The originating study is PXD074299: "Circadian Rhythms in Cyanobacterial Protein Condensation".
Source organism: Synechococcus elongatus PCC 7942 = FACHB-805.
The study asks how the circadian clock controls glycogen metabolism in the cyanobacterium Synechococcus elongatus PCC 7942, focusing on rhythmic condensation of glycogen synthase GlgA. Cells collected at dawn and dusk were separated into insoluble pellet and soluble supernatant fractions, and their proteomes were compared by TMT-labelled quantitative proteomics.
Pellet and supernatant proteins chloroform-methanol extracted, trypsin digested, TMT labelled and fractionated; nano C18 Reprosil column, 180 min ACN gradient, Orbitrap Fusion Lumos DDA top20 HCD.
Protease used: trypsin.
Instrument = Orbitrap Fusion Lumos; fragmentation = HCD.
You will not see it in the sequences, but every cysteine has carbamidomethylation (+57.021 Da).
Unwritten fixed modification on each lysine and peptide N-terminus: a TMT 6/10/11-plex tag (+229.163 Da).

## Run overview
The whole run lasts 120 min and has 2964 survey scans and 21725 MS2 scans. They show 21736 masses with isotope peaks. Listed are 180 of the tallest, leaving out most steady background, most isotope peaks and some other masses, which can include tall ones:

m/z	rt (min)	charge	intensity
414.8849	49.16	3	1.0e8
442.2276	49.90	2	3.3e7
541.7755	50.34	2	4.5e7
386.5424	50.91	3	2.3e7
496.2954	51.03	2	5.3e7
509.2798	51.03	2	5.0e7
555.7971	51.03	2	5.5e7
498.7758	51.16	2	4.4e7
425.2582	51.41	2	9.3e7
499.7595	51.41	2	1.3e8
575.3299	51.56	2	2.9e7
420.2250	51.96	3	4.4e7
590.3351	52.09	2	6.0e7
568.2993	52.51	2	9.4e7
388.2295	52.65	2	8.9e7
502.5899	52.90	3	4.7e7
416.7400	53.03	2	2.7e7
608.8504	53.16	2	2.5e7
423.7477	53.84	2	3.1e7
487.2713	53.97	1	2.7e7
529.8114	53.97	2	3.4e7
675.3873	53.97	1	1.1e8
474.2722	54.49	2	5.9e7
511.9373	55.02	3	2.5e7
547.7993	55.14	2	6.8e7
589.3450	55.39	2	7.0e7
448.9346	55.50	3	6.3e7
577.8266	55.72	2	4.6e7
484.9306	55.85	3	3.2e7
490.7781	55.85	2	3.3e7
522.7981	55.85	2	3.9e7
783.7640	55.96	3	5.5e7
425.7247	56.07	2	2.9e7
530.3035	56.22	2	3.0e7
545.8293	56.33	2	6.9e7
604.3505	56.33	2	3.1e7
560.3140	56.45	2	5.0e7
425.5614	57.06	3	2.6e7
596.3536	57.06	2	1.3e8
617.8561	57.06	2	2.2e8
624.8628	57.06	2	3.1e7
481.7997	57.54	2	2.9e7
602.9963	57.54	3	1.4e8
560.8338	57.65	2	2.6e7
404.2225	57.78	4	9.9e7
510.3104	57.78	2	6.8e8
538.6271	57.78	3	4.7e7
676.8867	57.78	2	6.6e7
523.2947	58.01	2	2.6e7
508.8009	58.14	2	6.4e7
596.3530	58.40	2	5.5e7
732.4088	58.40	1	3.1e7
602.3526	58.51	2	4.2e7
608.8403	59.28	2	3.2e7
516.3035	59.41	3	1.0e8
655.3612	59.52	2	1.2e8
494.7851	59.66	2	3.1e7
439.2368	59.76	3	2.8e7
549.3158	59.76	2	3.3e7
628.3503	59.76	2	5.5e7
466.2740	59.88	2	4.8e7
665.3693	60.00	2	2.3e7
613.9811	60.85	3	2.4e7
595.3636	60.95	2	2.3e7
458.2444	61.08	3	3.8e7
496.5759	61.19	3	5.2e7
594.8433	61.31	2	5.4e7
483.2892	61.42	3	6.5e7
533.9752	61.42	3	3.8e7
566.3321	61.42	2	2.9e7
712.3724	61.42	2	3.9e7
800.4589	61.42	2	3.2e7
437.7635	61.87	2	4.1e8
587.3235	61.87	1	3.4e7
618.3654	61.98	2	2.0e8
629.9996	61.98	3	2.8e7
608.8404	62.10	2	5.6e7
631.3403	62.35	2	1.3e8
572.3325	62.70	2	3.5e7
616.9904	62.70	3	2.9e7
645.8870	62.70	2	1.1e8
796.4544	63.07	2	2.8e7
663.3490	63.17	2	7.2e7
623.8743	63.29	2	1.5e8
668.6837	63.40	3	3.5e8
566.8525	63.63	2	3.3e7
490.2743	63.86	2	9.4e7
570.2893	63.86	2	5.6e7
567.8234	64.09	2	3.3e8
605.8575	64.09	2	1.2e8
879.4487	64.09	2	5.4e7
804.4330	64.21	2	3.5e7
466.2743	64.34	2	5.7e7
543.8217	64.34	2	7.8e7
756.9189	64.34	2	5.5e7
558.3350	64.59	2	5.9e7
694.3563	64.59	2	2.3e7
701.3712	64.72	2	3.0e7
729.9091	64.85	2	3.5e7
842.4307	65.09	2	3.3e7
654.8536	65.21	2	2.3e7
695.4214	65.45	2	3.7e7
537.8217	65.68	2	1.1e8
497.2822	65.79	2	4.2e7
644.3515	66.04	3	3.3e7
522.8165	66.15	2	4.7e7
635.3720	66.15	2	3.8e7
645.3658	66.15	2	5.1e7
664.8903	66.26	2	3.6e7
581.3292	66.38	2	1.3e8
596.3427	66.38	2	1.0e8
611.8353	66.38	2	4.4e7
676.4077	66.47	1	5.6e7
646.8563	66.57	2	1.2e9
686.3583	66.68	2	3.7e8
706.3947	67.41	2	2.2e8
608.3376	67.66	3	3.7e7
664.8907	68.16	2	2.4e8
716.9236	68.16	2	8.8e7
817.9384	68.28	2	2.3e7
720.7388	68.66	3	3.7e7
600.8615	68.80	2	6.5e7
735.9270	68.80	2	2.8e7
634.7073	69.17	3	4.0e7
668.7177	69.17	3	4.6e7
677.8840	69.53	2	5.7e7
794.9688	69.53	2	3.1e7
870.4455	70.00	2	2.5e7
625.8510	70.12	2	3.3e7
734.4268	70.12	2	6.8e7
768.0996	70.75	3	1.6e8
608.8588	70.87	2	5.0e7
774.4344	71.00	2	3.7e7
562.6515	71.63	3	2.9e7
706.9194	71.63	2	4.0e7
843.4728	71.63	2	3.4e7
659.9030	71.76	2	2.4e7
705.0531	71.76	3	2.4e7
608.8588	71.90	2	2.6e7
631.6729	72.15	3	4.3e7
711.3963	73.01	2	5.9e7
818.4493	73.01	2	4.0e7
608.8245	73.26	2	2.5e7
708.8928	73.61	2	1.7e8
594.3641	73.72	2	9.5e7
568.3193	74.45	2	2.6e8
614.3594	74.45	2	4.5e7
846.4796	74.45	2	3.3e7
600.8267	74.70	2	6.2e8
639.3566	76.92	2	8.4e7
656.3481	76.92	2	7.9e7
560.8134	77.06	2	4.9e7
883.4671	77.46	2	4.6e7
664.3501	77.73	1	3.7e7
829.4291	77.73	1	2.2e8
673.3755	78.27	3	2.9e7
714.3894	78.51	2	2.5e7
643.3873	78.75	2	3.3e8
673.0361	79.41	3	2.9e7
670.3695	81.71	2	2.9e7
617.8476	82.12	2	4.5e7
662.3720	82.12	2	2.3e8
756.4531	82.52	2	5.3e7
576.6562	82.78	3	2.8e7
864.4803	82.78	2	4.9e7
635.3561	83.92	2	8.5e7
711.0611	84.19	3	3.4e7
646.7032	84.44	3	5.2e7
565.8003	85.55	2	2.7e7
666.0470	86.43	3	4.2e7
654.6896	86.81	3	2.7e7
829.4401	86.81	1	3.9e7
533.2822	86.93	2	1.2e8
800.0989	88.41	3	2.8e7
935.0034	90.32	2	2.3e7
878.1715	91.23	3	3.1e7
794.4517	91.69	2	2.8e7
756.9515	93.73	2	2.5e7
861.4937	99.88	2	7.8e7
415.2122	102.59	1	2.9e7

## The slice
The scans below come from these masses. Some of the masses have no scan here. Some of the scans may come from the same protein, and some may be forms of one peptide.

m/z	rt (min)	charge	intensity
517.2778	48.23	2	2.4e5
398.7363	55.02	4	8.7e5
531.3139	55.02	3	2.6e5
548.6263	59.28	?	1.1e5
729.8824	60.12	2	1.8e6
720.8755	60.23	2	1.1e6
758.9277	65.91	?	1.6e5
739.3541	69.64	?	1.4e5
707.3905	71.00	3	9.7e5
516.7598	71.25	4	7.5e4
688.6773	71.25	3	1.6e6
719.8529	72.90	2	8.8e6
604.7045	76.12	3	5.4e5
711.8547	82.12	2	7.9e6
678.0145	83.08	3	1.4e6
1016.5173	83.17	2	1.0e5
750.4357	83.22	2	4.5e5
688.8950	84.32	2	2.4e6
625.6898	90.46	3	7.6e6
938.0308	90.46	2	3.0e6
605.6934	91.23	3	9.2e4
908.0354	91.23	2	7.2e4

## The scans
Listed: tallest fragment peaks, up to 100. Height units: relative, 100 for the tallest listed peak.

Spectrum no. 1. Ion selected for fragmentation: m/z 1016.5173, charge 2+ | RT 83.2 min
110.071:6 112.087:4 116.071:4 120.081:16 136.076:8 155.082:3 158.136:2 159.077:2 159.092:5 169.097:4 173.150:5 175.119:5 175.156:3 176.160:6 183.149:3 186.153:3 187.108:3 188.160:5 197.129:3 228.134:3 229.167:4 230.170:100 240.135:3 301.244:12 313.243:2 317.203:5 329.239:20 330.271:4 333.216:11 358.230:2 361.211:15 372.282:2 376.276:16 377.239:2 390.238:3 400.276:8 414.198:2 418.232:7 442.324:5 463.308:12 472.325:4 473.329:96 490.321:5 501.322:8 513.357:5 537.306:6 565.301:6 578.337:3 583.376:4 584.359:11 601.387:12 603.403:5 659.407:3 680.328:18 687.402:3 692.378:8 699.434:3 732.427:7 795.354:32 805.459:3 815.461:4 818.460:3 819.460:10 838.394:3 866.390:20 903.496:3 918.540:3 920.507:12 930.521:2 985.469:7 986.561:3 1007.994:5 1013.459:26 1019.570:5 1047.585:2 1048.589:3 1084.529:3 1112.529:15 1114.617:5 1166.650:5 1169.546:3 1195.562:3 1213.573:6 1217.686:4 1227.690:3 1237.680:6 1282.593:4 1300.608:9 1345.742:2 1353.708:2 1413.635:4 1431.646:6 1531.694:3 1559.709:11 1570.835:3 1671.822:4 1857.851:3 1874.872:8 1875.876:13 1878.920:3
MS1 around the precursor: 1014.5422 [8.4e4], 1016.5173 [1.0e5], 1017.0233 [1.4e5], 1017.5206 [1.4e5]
Fragment matches: y1 +K 376.28, y2 +P 473.33, y3 +Q 601.39, y4 +M 732.43, y5 +S 819.46, y6 +T 920.51, y7 +V 1019.57, y8 +F 1166.65, y9 +A 1237.68, y13 1671.82, b1 +M 361.21, b2 +G 418.23, b3 +F 565.30, b4 +D 680.33, b5 +D 795.35, b6 +A 866.39, b7 +F 1013.46, b8 +V 1112.53, b9 +T 1213.57, b10 +S 1300.61, b11 +M 1431.65, b12 +Q 1559.71, y3-H2O 583.38, y3-NH3 584.36, b9-H2O 1195.56, b10-H2O 1282.59, b11-H2O 1413.64, a1 333.22, a2 390.24, a3 537.31, a6 838.39, a7 985.47, a8 1084.53, a12 1531.69, immonium F 120.08, intact tag 230.17
First choice: MGFDDAFVTSMQPK (very high, 99%)

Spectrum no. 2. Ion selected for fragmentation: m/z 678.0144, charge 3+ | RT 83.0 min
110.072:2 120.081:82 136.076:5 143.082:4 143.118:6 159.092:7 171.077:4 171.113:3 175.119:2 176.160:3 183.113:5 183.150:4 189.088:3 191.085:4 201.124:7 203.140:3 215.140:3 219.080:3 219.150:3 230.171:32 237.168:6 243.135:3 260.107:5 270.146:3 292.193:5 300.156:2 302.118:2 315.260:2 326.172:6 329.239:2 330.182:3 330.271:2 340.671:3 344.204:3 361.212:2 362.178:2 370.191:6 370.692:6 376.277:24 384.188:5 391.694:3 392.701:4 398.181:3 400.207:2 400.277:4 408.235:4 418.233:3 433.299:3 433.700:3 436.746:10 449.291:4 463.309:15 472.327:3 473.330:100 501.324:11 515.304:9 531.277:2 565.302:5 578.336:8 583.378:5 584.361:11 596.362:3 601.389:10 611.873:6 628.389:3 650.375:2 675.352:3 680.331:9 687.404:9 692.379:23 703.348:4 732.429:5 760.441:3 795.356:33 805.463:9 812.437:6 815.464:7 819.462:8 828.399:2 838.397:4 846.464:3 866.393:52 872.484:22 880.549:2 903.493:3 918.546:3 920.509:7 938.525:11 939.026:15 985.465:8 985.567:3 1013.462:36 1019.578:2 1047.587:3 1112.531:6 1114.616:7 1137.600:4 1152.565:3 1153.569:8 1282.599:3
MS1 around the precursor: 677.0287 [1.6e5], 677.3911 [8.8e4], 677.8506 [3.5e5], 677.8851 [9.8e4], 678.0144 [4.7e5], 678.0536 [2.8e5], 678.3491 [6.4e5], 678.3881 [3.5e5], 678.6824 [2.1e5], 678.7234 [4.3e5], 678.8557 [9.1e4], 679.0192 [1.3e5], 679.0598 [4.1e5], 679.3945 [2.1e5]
Same neutral mass as scan 1, at another charge and at about the same time. Recurring here: scan 1's b8, y1, y2, y3, y4, y5, y6 and y7.
Fragment matches: y1 +K 376.28, y2 +P 473.33, y2(2+) 237.17, y3 +Q 601.39, y4 +M 732.43, y5 +S 819.46, y6 +T 920.51, y7 +V 1019.58, b1 +M 361.21, b2 +G 418.23, b3 +F 565.30, b4 +D 680.33, b5 +D 795.36, b6 +A 866.39, b7 +F 1013.46, b8 +V 1112.53, y3-H2O 583.38, y3-NH3 584.36, b10-H2O 1282.60, a6 838.40, a7 985.47, internal TS-H2O 171.08, internal VT-H2O 183.11, internal TS 189.09, internal SM-CO 191.09, internal VT 201.12, internal SM 219.08, internal MQ 260.11, immonium F 120.08, intact tag 230.17
First choice: MGFDDAFVTSMQPK (very high, 99%)
Probably co-isolated: VATWQGIELINDSK (3+, m/z 678.05): b2 400.28, y2 463.31, b3 501.32, y3 578.34, b4 687.40, y4 692.38, y5 805.46, b5 815.46, b6 872.48, y6 918.55, b7 985.57, y7 1047.59, b8 1114.62

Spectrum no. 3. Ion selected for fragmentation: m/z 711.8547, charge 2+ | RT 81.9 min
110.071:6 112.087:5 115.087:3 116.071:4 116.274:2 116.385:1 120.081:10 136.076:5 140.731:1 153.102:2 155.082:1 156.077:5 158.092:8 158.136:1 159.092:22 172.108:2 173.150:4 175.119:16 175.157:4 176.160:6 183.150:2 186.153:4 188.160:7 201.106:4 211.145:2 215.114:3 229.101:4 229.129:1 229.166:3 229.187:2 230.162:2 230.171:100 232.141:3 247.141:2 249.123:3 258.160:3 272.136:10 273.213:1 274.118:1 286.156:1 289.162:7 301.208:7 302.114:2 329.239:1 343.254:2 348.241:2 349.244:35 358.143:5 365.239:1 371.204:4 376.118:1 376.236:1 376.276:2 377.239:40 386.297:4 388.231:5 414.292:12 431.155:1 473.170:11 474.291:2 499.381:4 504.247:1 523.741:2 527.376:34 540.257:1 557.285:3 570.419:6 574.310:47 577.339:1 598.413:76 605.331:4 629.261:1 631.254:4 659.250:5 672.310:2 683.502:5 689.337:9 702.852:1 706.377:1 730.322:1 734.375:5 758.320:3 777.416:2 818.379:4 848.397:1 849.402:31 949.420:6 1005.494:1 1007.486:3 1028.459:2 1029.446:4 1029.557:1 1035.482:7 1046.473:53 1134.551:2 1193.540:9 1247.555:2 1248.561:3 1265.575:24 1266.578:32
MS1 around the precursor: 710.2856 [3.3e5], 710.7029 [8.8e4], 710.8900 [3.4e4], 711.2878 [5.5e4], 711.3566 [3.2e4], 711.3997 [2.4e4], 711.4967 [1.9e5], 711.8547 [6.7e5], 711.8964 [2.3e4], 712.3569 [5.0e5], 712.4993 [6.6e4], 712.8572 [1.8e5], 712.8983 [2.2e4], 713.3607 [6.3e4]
Fragment matches: y1 +R 175.12, y2 +G 232.14, y3 +G 289.16, y4 +V 388.23, y5 +W 574.31, y6 +D 689.34, y7 +E 818.38, y8 +M 949.42, y9 +P 1046.47, y9(2+) 523.74, b1 +F 377.24, b2 +P 474.29, b3 +M 605.33, b4 +E 734.38, b5 +D 849.40, b6 +W 1035.48, b7 +V 1134.55, y1-NH3 158.09, y2-NH3 215.11, y3-NH3 272.14, y4-NH3 371.20, y5-NH3 557.29, y6-NH3 672.31, y9-H2O 1028.46, y9-NH3 1029.45, a1 349.24, a3 577.34, a4 706.38, a6 1007.49, precursor-H2O(2+) 702.85, internal PM-CO 201.11, internal PM 229.10, internal WV-CO 258.16, internal DW-CO 274.12, internal WV 286.16, internal DW 302.11, internal PME 358.14, internal MED 376.12, internal EDW 431.16, internal PMED 473.17, internal PMEDW 659.25, internal PMEDWV 758.32, immonium R-NH3 112.09, immonium F 120.08, immonium W 159.09, intact tag 230.17
First choice: FPMEDWVGGR (very high, 99%)

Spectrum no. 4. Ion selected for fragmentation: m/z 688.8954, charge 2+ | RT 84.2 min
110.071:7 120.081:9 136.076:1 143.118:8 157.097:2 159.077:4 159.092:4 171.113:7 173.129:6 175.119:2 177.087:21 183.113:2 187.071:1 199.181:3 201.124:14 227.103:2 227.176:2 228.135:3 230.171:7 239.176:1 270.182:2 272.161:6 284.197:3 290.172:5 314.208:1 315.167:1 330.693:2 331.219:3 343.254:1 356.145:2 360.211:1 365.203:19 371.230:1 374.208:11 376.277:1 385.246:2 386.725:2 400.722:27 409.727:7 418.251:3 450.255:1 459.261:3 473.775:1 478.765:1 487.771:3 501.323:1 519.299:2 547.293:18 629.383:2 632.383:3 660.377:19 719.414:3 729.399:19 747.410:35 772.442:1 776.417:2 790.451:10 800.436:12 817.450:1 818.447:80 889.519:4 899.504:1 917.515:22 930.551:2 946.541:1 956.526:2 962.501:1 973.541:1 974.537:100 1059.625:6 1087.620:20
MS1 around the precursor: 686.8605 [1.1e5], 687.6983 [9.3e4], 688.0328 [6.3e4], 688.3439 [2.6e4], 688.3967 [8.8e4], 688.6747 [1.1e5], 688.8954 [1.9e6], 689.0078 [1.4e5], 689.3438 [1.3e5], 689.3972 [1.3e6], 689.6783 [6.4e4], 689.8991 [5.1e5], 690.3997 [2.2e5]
Fragment matches: y2 +SA 177.09, y3 +L 290.17, b1 +T 331.22, b2 +S 418.25, b3 +E 547.29, b4 +L 660.38, b5 +S 747.41, b6 +A 818.45, b7 +V 917.52, b8 +G 974.54, b9 +L 1087.62, y2-H2O 159.08, y3-H2O 272.16, y4-H2O 385.25, b5-H2O 729.40, b6-H2O 800.44, b7-H2O 899.50, b8-H2O 956.53, a3 519.30, a4 632.38, a5 719.41, a6 790.45, a7 889.52, a8 946.54, a9 1059.63, internal AV-CO 143.12, internal VG 157.10, internal AV 171.11, internal LS-CO 173.13, internal LS-H2O 183.11, internal LL-CO 199.18, internal LS 201.12, internal LL 227.18, internal AVG 228.14, internal VGL 270.18, internal GLL 284.20, internal LLS 314.21, internal SAVG 315.17, internal LSAV 371.23, intact tag 230.17
First choice: TSELSAVGLLSA (very high, 99%)

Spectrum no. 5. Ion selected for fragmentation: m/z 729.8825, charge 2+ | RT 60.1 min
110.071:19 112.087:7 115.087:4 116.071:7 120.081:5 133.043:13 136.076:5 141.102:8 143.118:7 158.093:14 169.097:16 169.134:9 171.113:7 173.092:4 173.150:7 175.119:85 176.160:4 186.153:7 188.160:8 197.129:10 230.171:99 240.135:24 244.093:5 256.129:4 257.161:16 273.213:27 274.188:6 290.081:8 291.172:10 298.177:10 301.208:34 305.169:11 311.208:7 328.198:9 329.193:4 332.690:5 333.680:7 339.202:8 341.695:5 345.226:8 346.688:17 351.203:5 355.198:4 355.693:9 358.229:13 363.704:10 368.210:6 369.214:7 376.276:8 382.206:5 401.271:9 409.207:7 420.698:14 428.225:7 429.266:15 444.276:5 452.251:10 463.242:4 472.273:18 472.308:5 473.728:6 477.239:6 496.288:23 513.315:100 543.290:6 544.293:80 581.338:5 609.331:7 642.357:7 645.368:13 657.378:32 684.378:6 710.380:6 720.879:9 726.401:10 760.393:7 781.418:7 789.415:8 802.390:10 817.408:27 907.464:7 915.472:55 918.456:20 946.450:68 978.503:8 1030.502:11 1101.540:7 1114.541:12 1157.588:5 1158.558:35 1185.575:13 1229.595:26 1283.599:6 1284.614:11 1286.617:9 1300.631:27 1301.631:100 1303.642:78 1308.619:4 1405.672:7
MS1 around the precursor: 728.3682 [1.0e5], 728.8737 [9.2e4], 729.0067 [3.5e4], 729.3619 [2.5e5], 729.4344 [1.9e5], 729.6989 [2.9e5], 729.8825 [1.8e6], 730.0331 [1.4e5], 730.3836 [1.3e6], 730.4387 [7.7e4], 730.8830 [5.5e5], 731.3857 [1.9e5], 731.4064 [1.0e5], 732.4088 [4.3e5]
Fragment matches: y1 +R 175.12, y2 +V 274.19, y3 +A 345.23, y5 +PA 513.32, y6 +E 642.36, y7 +C 802.39, y8 +L 915.47, y9 +D 1030.50, y10 +A 1101.54, y11 +G 1158.56, b1 +A 301.21, b2 +G 358.23, b3 +A 429.27, b4 +D 544.29, b5 +L 657.38, b6 +C 817.41, b7 +E 946.45, b9 +PA 1114.54, b10 +A 1185.58, y1-NH3 158.09, y2-NH3 257.16, y3-NH3 328.20, y5-NH3 496.29, a1 273.21, a3 401.27, a6 789.42, a7 918.46, a10 1157.59, precursor-H2O(2+) 720.88, internal PA-CO 141.10, internal AV-CO 143.12, internal PA 169.10, internal AV 171.11, internal PAA 240.14, internal GAD 244.09, internal CE 290.08, internal PAAV 339.20, immonium R-NH3 112.09, immonium C(cam) 133.04, intact tag 230.17
First choice: AGADLCEPAAVR (very high, 99%)
Probably co-isolated: GGQHTAPSNEAFDASLQAR (3+, m/z 729.36): b3 472.27, b4 609.33, y6 645.37, b5 710.38, y7 760.39, b6 781.42, y8 907.46, y9 978.50, y12 1308.62, y13 1405.67

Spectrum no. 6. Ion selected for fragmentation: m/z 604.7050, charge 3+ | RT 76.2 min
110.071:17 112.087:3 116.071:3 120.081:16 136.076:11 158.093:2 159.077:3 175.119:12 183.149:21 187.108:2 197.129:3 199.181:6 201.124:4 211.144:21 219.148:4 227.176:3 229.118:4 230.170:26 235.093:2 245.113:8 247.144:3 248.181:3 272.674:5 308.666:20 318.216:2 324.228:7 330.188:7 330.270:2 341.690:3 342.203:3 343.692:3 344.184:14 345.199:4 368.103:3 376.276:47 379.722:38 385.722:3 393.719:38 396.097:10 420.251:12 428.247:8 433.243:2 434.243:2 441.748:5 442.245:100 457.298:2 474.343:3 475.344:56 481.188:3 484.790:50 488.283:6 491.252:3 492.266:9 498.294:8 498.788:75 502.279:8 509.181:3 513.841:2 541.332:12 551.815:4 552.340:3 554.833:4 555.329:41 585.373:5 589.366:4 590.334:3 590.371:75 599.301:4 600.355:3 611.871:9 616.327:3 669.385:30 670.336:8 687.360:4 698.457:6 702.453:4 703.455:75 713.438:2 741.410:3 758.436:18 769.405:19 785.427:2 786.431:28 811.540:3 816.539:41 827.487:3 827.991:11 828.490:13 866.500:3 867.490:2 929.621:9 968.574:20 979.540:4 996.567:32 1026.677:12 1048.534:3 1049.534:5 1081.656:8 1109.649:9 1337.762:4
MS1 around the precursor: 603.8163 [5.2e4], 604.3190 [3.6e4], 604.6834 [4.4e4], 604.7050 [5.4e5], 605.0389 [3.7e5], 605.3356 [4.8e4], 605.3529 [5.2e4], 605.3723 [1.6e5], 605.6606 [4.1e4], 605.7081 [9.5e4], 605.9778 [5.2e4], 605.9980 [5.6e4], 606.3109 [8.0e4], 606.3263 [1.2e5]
Fragment matches: y1 +K 376.28, y2 +V 475.34, y3 +D 590.37, y4 +L 703.46, y5 +I 816.54, y6 +I 929.62, y7 +P 1026.68, y7(2+) 513.84, b1 +D 345.20, b3 +RD 616.33, b3(2+) 308.67, b4 +A 687.36, b4(2+) 344.18, b5 +V 786.43, b5(2+) 393.72, b6(2+) +P 442.25, b7 +I 996.57, b7(2+) 498.79, b8 +I 1109.65, b8(2+) 555.33, b9(2+) +L 611.87, b10 +D 1337.76, b10(2+) 669.39, b3-NH3 599.30, b4-NH3 670.34, b5-NH3 769.41, b6-H2O(2+) 433.24, b7-NH3 979.54, a5 758.44, a7 968.57, a8 1081.66, internal PI-CO 183.15, internal VP 197.13, internal II-CO 199.18, internal LD-CO 201.12, internal PI 211.14, internal II 227.18, internal LD 229.12, internal PII 324.23, internal ILD 342.20, internal PIILD 552.34, immonium R-NH3 112.09, intact tag 230.17
First choice: DRDAVPIILDVK (very high, 99%)

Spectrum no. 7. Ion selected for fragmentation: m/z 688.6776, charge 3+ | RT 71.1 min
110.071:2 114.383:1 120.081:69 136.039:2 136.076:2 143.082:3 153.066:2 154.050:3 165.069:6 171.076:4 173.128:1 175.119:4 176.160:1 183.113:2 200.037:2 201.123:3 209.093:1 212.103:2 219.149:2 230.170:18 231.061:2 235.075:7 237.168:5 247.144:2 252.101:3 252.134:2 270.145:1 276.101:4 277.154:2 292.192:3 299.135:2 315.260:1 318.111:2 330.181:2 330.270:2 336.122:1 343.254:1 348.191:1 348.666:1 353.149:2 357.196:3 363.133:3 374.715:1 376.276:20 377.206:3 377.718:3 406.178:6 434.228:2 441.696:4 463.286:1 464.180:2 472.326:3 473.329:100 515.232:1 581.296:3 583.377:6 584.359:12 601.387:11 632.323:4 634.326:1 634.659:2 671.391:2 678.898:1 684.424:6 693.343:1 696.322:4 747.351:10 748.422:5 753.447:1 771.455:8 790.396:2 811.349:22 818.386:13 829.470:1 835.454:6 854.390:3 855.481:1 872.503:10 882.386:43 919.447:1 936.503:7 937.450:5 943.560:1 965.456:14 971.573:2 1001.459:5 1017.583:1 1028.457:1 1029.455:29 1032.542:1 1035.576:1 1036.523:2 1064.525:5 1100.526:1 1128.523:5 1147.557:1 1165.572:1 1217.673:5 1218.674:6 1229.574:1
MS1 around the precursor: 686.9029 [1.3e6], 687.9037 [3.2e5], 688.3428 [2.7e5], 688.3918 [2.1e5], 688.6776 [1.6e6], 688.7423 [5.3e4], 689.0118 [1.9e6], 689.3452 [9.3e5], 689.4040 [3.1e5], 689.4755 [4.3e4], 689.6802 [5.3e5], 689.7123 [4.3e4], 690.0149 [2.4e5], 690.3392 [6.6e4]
Compared with scan 2, this peptide measures about 31.99 Da heavier. The peaks in common include scan 2's y1, y2, y2(2+) and y3.
Fragment matches: y1 +K 376.28, y2 +P 473.33, y2(2+) 237.17, y3 +Q 601.39, y4 +M[Oxidation] 748.42, y4(2+) 374.72, y5 +S 835.45, y6 +T 936.50, y7 +V 1035.58, b1 +M[Oxidation] 377.21, b2 +G 434.23, b3 +F 581.30, b4 +D 696.32, b5 +D 811.35, b6 +A 882.39, b7 +F 1029.46, b8 +V 1128.52, b9 +T 1229.57, y3-H2O 583.38, y3-NH3 584.36, y4-CH4SO 684.42, y5-CH4SO 771.46, y6-CH4SO 872.50, y7-CH4SO 971.57, b4-CH4SO 632.32, b5-CH4SO 747.35, b6-CH4SO 818.39, b7-CH4SO 965.46, b8-CH4SO 1064.53, b9-CH4SO 1165.57, a6 854.39, a7 1001.46, a8 1100.53, internal VT-CO 173.13, internal VT-H2O 183.11, internal VT 201.12, internal FV-CO 219.15, internal DD 231.06, internal SM[Oxidation] 235.08, internal FV 247.14, internal M[Oxidation]Q 276.10, internal TSM[Oxidation]-H2O 318.11, internal FVT-H2O 330.18, internal TSM[Oxidation] 336.12, internal FVT 348.19, internal SM[Oxidation]Q 363.13, internal TSM[Oxidation]Q 464.18, immonium F 120.08, intact tag 230.17
First choice: M[Oxidation]GFDDAFVTSM[Oxidation]QPK (very high, 99%)

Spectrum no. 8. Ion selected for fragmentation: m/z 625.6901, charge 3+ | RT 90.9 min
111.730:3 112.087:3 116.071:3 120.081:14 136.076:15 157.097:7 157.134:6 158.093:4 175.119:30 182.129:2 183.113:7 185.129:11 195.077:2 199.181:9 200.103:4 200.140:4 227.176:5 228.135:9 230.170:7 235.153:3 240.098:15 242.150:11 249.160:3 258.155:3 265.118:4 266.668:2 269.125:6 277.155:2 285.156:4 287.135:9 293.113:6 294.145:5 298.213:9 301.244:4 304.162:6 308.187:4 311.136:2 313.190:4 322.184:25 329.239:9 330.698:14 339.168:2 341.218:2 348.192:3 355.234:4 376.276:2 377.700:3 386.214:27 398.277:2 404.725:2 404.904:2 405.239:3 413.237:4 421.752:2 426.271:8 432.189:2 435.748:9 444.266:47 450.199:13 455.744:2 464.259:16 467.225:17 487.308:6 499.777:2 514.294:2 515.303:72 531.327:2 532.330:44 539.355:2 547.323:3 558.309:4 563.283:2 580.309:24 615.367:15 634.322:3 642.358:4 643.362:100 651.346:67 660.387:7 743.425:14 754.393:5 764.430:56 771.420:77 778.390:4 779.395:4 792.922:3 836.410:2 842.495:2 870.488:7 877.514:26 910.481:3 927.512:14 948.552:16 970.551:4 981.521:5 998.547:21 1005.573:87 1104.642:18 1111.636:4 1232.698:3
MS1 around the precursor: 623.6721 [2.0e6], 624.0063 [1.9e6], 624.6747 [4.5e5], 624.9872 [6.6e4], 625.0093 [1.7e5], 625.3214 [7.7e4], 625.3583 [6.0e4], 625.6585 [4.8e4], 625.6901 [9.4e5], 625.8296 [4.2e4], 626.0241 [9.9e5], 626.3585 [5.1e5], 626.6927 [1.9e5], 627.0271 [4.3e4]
Fragment matches: y1 +R 175.12, y2 +E 304.16, y3 +Y 467.23, y4 +L 580.31, y5 +A 651.35, y6 +I 764.43, y7 +L 877.51, y8 +A 948.55, y9 +G 1005.57, y10 +V 1104.64, y11 +Q 1232.70, b1 +V 329.24, b2 +D 444.27, b3 +A 515.30, b4 +Q 643.36, b5 +Q 771.42, b6 +V 870.49, b7 +G 927.51, b8 +A 998.55, b9 +L 1111.64, y1-NH3 158.09, y2-NH3 287.14, y3-NH3 450.20, y4-NH3 563.28, y5-NH3 634.32, b5-NH3 754.39, b7-NH3 910.48, b8-NH3 981.52, a1 301.24, a3 487.31, a4 615.37, a5 743.43, a6 842.50, a8 970.55, internal VG 157.10, internal AL-CO 157.13, internal AL 185.13, internal LI-CO 199.18, internal AQ 200.10, internal QV-CO 200.14, internal LI 227.18, internal QV 228.14, internal GAL 242.15, internal LY-CO 249.16, internal YE-CO 265.12, internal LY 277.16, internal QVG 285.16, internal YE 293.11, internal ALI 298.21, internal VGAL 341.22, internal ALY 348.19, internal GALI 355.23, immonium R-NH3 112.09, immonium Y 136.08, intact tag 230.17
First choice: VDAQQVGALIALYER (very high, 99%)

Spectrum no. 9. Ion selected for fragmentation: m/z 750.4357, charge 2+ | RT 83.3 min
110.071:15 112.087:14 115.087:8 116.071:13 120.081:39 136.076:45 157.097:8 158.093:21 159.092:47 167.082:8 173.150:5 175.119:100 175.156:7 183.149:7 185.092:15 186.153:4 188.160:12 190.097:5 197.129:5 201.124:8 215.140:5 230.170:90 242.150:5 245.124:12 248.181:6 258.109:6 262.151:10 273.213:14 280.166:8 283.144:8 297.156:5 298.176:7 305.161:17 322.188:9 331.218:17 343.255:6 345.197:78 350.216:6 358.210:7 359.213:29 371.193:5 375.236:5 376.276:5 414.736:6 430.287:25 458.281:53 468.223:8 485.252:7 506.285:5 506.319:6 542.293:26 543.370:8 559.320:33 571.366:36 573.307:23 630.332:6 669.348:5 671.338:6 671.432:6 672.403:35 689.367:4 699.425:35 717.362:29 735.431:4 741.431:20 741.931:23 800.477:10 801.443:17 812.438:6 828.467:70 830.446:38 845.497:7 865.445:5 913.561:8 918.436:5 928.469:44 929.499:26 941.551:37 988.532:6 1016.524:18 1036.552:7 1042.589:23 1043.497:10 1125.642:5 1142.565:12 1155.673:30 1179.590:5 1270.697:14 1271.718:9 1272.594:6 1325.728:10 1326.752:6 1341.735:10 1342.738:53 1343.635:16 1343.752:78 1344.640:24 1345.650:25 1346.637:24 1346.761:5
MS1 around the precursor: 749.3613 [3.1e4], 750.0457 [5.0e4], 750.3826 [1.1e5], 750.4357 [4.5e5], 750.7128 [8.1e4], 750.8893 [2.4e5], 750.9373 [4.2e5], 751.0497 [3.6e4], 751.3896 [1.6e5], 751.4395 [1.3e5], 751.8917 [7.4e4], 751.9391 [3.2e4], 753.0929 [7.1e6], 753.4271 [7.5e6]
Fragment matches: y1 +R 175.12, y2 +S 262.15, y3 +L 375.24, y5 +PS 559.32, y5(2+) 280.17, y6 +L 672.40, y7 +E 801.44, y8 +Q 929.50, y9 +L 1042.59, y10 +L 1155.67, b1 +D 345.20, b2 +L 458.28, b3 +L 571.37, b4 +Q 699.43, b5 +E 828.47, b6 +L 941.55, b8 +PS 1125.64, y1-NH3 158.09, y2-NH3 245.12, y3-NH3 358.21, y5-NH3 542.29, a2 430.29, a3 543.37, a4 671.43, a5 800.48, a6 913.56, precursor-H2O(2+) 741.43, internal PS-CO 157.10, internal PS-H2O 167.08, internal PS 185.09, internal SL 201.12, internal LQ 242.15, internal QE 258.11, internal LPS 298.18, internal LQE 371.19, immonium R-NH3 112.09, intact tag 230.17, precursor-H2O(2+) iso1 741.93
First choice: DLLQELPSLSR (very high, 99%)

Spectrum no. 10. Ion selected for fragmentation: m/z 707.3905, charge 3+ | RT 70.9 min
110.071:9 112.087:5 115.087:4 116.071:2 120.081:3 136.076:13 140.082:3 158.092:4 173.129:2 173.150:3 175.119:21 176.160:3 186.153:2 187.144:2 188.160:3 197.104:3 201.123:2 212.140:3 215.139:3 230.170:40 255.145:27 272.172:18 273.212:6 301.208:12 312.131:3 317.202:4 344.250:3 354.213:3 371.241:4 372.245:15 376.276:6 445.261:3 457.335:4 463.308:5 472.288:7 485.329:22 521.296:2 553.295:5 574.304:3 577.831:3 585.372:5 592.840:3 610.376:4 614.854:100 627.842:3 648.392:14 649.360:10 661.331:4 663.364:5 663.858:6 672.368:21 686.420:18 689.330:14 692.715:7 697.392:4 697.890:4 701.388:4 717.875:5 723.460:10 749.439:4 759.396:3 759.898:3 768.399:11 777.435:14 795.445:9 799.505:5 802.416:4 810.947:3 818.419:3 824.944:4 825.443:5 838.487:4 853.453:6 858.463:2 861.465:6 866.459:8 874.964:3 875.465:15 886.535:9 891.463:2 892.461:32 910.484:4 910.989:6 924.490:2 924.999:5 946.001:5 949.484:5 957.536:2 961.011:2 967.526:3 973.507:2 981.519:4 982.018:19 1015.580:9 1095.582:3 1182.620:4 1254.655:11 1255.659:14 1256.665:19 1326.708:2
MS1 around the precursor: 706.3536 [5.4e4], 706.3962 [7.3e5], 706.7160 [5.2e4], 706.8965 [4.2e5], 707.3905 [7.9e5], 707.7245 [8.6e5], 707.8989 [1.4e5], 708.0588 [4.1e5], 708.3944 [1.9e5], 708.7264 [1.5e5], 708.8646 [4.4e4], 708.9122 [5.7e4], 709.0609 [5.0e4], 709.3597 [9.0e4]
Fragment matches: y1 +R 175.12, y2 +P 272.17, y3 +V 371.24, y4 +T 472.29, y5 +I 585.37, y6 +T 686.42, y7 +I 799.51, y8 +S 886.54, y9 +E 1015.58, y11(2+) +GR 614.85, y12(2+) +N[Deamidated] 672.37, y14(2+) +YE 818.42, y15(2+) +L 874.96, y16(2+) +A 910.48, b1 +A 301.21, b2 +A 372.25, b3 +L 485.33, b4 +Y 648.39, b5 +E 777.44, b6 +N[Deamidated] 892.46, b7 +G 949.48, b8(2+) +R 553.30, b10(2+) +ES 661.33, b11(2+) +I 717.88, b12(2+) +T 768.40, b13(2+) +I 824.94, b14(2+) +T 875.47, b15(2+) +V 925.00, y1-NH3 158.09, y2-NH3 255.15, y3-NH3 354.21, y10-NH3(2+) 577.83, y12-NH3 1326.71, y12-H2O(2+) 663.36, y12-NH3(2+) 663.86, b14-H2O(2+) 866.46, a1 273.21, a2 344.25, a3 457.34, a5 749.44, precursor-H2O(3+) 701.39, internal SI-CO 173.13, internal IT-CO 187.14, internal SI 201.12, internal IT 215.14, immonium R-NH3 112.09, immonium Y 136.08, intact tag 230.17, b13(2+) iso1 825.44, y16(2+) iso1 910.99
First choice: AALYEN[Deamidated]GRESITITVPR (very high, 99%)

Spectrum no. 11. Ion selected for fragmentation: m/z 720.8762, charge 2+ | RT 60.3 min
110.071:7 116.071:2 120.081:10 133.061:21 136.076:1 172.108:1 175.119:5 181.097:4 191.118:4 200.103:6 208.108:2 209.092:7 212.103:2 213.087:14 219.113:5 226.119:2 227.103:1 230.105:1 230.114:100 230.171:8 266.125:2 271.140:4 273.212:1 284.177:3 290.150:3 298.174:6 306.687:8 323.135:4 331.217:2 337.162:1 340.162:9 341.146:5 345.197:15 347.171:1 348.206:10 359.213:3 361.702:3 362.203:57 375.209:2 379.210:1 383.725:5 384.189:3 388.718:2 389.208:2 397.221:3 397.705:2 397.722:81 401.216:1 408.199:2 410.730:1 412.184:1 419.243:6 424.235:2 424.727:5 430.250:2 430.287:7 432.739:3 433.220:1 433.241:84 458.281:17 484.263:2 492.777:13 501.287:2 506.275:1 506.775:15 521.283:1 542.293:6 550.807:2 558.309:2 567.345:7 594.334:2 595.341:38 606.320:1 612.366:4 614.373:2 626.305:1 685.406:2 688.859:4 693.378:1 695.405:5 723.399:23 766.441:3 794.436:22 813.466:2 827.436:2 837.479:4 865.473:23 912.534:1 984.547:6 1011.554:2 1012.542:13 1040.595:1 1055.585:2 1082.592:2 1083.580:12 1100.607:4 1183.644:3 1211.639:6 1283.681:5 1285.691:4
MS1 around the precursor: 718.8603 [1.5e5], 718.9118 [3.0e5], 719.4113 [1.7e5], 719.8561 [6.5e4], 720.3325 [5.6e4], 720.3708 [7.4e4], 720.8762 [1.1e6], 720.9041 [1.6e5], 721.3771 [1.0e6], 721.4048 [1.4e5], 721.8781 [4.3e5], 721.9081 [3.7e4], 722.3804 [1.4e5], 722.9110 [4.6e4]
Fragment matches: y1 +N 133.06, y2 +P 230.11, b1 +D 345.20, b2 +I 458.28, b3 +H 595.34, b4 +Q 723.40, b5 +A 794.44, b5(2+) 397.72, b6 +A 865.47, b6(2+) 433.24, b7 +F 1012.54, b7(2+) 506.78, b8 +A 1083.58, b8(2+) 542.29, b9 +Q 1211.64, b9(2+) 606.32, y2-H2O 212.10, y2-NH3 213.09, y3-H2O 340.16, y3-NH3 341.15, y4-NH3 412.18, b5-H2O(2+) 388.72, b5-NH3(2+) 389.21, b6-H2O(2+) 424.24, b6-NH3(2+) 424.73, a2 430.29, a3 567.35, a4 695.41, a5 766.44, a6 837.48, a7 984.55, a8 1055.59, a9 1183.64, internal QA-CO 172.11, internal AF-CO 191.12, internal QA 200.10, internal AF 219.11, internal QP 226.12, internal HQ 266.13, internal QAA 271.14, internal AAF 290.15, internal HQA 337.16, internal FAQ 347.17, internal IHQ 379.21, internal HQAA 408.20, immonium H 110.07, immonium F 120.08, intact tag 230.17
First choice: DIHQAAFAQPN (very high, 99%)

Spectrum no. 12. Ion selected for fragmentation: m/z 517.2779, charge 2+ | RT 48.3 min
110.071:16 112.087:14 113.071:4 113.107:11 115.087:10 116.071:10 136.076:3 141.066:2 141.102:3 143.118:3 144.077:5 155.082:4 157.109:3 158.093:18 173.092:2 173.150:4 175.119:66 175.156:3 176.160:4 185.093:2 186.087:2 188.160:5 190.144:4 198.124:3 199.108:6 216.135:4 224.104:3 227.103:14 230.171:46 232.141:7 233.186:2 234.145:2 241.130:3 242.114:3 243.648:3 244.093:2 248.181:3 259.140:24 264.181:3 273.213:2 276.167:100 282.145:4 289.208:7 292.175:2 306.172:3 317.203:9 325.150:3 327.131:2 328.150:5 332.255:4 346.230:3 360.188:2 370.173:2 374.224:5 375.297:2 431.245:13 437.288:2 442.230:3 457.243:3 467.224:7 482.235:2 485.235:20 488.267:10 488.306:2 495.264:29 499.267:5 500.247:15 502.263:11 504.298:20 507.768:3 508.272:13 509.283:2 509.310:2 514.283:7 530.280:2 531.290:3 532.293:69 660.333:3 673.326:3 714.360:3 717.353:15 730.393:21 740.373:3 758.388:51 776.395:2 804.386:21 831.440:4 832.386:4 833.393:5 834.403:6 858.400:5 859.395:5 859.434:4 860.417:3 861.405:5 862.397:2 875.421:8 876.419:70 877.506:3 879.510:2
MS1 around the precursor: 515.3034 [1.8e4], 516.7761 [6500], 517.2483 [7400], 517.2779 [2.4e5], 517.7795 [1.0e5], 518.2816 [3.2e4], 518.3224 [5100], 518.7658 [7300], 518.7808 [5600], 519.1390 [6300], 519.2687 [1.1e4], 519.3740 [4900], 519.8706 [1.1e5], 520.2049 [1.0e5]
Fragment matches: y1 +R 175.12, y2 +T 276.17, y4 +PE 502.26, y6 +GT 660.33, y7 +G 717.35, b1 +S 317.20, b2 +G 374.22, b3 +G 431.25, b4 +T 532.29, b6 +PE 758.39, b7 +T 859.43, y1-H2O 157.11, y1-NH3 158.09, y2-NH3 259.14, y4-NH3 485.24, b4-H2O 514.28, b6-H2O 740.37, a1 289.21, a2 346.23, a4 504.30, a6 730.39, a7 831.44, precursor-H2O(2+) 508.27, internal TP 199.11, internal PE 227.10, internal TPE 328.15, immonium R-NH3 112.09, intact tag 230.17
First choice: SGGTPETR (very high, 99%)

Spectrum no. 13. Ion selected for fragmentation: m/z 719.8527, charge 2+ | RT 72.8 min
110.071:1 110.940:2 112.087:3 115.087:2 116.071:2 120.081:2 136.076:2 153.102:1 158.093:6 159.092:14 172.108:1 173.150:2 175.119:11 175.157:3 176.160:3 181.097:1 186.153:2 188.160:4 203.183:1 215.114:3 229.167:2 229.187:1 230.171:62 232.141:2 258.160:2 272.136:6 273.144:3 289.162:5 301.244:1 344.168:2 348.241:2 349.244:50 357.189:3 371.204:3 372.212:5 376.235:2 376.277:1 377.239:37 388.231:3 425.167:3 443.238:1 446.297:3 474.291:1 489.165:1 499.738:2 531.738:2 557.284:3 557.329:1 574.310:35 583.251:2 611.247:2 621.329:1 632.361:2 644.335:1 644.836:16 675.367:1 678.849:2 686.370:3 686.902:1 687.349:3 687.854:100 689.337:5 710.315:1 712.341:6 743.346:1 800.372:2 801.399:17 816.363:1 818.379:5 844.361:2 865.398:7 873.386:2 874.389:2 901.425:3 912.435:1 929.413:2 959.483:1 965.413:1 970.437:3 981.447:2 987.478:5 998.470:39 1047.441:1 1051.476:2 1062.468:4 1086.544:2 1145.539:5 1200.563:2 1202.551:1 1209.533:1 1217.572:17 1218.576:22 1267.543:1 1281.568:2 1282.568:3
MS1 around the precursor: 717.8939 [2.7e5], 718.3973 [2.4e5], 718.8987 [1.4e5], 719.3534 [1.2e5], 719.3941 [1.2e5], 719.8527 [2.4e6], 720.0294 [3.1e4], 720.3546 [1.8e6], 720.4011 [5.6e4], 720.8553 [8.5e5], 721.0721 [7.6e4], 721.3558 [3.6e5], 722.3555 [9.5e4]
Compared with scan 3, the neutral mass is about 16.00 Da heavier. Shared peaks include that scan's b2, y1, y2, y3, y4, y5, y6 and y7. Shifted by that mass: scan 3's b3 to 621.33, b5 to 865.40, b6 to 1051.48, y8 to 965.41, y9 to 1062.47.
Fragment matches: y1 +R 175.12, y2 +G 232.14, y3 +G 289.16, y4 +V 388.23, y5 +W 574.31, y6 +D 689.34, y7 +E 818.38, y8 +M[Oxidation] 965.41, y9 +P 1062.47, y9(2+) 531.74, b1 +F 377.24, b2 +P 474.29, b3 +M[Oxidation] 621.33, b5 +ED 865.40, b6 +W 1051.48, y1-NH3 158.09, y2-NH3 215.11, y3-NH3 272.14, y4-NH3 371.20, y5-NH3 557.28, y7-H2O 800.37, y8-CH4SO 901.43, y9-CH4SO 998.47, y9-CH4SO(2+) 499.74, b3-CH4SO 557.33, b4-CH4SO 686.37, b5-CH4SO 801.40, b6-CH4SO 987.48, b7-CH4SO 1086.54, a1 349.24, a2 446.30, precursor-CH4SO(2+) 687.85, internal PM[Oxidation]ED 489.17, immonium R-NH3 112.09, immonium F 120.08, immonium W 159.09, intact tag 230.17
First choice: FPM[Oxidation]EDWVGGR (very high, 99%)

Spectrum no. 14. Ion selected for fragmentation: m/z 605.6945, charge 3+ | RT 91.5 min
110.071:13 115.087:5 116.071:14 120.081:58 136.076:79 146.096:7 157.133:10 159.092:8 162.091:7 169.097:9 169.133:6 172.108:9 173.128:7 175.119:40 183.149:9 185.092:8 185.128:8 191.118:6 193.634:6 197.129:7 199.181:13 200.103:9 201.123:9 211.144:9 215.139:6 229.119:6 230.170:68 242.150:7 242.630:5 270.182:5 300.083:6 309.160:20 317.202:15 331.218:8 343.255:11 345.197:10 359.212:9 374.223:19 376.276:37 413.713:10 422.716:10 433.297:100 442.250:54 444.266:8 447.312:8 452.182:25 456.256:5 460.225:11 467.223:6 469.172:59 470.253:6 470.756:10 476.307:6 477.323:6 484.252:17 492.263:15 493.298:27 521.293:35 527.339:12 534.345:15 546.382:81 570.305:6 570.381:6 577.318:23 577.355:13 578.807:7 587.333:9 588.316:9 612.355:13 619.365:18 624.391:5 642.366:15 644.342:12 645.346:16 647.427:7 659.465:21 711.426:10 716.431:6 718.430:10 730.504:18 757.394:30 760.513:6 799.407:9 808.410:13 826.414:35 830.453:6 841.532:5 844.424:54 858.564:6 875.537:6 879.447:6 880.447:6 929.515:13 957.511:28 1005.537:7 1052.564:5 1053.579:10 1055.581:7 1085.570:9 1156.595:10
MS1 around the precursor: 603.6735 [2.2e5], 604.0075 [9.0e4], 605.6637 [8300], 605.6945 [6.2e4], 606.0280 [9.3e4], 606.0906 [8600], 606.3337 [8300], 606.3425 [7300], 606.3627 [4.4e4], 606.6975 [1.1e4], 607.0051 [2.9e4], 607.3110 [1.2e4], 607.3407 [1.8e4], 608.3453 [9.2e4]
Fragment matches: y1 +K 376.28, y2 +G 433.30, y3 +L 546.38, y4 +I 659.47, y5 +A 730.50, y6 +Q 858.56, b1 +S 317.20, b3 +PL 527.34, b4 +D 642.37, b5 +D 757.39, b6 +S 844.42, b7 +L 957.51, b8 +Q 1085.57, b9 +A 1156.60, y6-NH3 841.53, b6-H2O 826.41, a7 929.52, intact tag 230.17
First choice: SPLDDSLQAILGK (very high, 99%)

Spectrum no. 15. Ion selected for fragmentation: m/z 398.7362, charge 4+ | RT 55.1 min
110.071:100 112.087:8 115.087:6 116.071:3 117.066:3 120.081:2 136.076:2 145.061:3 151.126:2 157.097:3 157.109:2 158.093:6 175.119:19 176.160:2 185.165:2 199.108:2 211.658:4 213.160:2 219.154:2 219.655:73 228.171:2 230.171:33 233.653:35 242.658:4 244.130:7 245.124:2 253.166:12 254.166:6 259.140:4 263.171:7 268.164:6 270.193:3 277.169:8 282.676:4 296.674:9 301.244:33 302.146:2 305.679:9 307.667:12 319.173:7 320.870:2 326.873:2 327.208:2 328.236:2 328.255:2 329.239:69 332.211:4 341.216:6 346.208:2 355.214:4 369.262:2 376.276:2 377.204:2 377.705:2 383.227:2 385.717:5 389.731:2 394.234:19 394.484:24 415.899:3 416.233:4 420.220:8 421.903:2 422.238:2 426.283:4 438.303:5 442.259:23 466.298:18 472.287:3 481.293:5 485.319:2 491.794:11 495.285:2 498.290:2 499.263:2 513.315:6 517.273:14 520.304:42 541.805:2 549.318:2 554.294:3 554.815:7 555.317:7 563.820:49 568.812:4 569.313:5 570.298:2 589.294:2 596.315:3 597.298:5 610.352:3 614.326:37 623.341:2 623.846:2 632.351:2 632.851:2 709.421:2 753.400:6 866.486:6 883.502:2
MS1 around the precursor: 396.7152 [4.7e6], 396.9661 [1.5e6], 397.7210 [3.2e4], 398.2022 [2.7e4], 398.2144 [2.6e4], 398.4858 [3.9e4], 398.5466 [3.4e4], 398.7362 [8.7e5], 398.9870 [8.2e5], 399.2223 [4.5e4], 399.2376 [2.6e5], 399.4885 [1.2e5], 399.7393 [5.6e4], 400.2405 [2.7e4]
Fragment matches: y1 +R 175.12, y3 +GS 319.17, y4 +T 420.22, y5 +P 517.27, y5(2+) 259.14, y6 +P 614.33, y6(2+) 307.67, y7(2+) +R 385.72, y8(2+) +L 442.26, y9(2+) +V 491.79, y10(2+) +G 520.30, y11(2+) +S 563.82, y12(2+) +H 632.35, y12(3+) 421.90, b1 +V 329.24, b2 +H 466.30, b2(2+) 233.65, b3(2+) +S 277.17, b4 +G 610.35, b4(2+) 305.68, b5 +V 709.42, b5(2+) 355.21, b7(3+) +LR 326.87, y1-H2O 157.11, y1-NH3 158.09, y2-NH3 245.12, y3-NH3 302.15, y5-H2O 499.26, y6-H2O 596.32, y6-NH3 597.30, y7-NH3 753.40, y7-NH3(2+) 377.20, y8-NH3 866.49, y11-H2O(2+) 554.82, y12-H2O(2+) 623.34, b3-H2O(2+) 268.16, b4-H2O(2+) 296.67, b5-H2O(2+) 346.21, b7-NH3(2+) 481.29, a1 301.24, a2 438.30, precursor-H2O(4+) 394.23, precursor-NH3(4+) 394.48, internal SG-CO 117.07, internal SG 145.06, internal GV 157.10, internal VL-CO 185.17, internal PT 199.11, internal VL 213.16, internal SGV 244.13, internal RP 254.17, internal LR 270.19, internal VLR 369.26, internal GVLR 426.28, immonium H 110.07, immonium R-NH3 112.09, intact tag 230.17, b7(3+) iso1 327.21, y12(3+) iso1 422.24, y11-H2O(2+) iso1 555.32, y12-H2O(2+) iso1 623.85, y12(2+) iso1 632.85
First choice: VHSGVLRPPTGSR (very high, 99%)

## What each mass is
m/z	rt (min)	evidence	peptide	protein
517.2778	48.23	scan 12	SGGTPETR	pgi
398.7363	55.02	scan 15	VHSGVLRPPTGSR	pgi
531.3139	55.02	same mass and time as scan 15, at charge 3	VHSGVLRPPTGSR	pgi
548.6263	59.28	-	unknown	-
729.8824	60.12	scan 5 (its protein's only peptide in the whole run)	AGADLCEPAAVR	L-aspartate oxidase (Q31M08) (rests on one peptide)
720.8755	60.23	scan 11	DIHQAAFAQPN	speE
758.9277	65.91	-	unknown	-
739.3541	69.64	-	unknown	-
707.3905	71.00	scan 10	AALYEN[Deamidated]GRESITITVPR	pgi
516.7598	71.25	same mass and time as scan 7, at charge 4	M[Oxidation]GFDDAFVTSM[Oxidation]QPK	pgi
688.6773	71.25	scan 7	M[Oxidation]GFDDAFVTSM[Oxidation]QPK	pgi
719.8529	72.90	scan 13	FPM[Oxidation]EDWVGGR	pgi
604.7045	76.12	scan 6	DRDAVPIILDVK	Helicase HerA central domain-containing protein (Q31PK8)
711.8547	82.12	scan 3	FPMEDWVGGR	pgi
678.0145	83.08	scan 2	MGFDDAFVTSMQPK	pgi
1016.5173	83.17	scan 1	MGFDDAFVTSMQPK	pgi
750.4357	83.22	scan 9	DLLQELPSLSR	Helicase HerA central domain-containing protein (Q31PK8)
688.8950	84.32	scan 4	TSELSAVGLLSA	pgi
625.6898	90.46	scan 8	VDAQQVGALIALYER	pgi
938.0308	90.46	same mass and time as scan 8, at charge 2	VDAQQVGALIALYER	pgi
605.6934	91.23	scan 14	SPLDDSLQAILGK	Helicase HerA central domain-containing protein (Q31PK8)
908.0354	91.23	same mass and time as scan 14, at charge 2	SPLDDSLQAILGK	Helicase HerA central domain-containing protein (Q31PK8)

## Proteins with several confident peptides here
- Scans 1, 2, 3, 4, 7, 8, 10, 12, 13 and 15: 7 peptides of Glucose-6-phosphate isomerase (pgi, Q31LL0). These scans cover residues 29-42, 101-113, 178-185, 229-250 and 401-432 of its 528 residues.
- Scans 6, 9 and 14: 3 peptides of Helicase HerA central domain-containing protein (Synpcc7942_0981, Q31PK8). These scans cover residues 51-63, 163-174 and 484-494 of its 564 residues.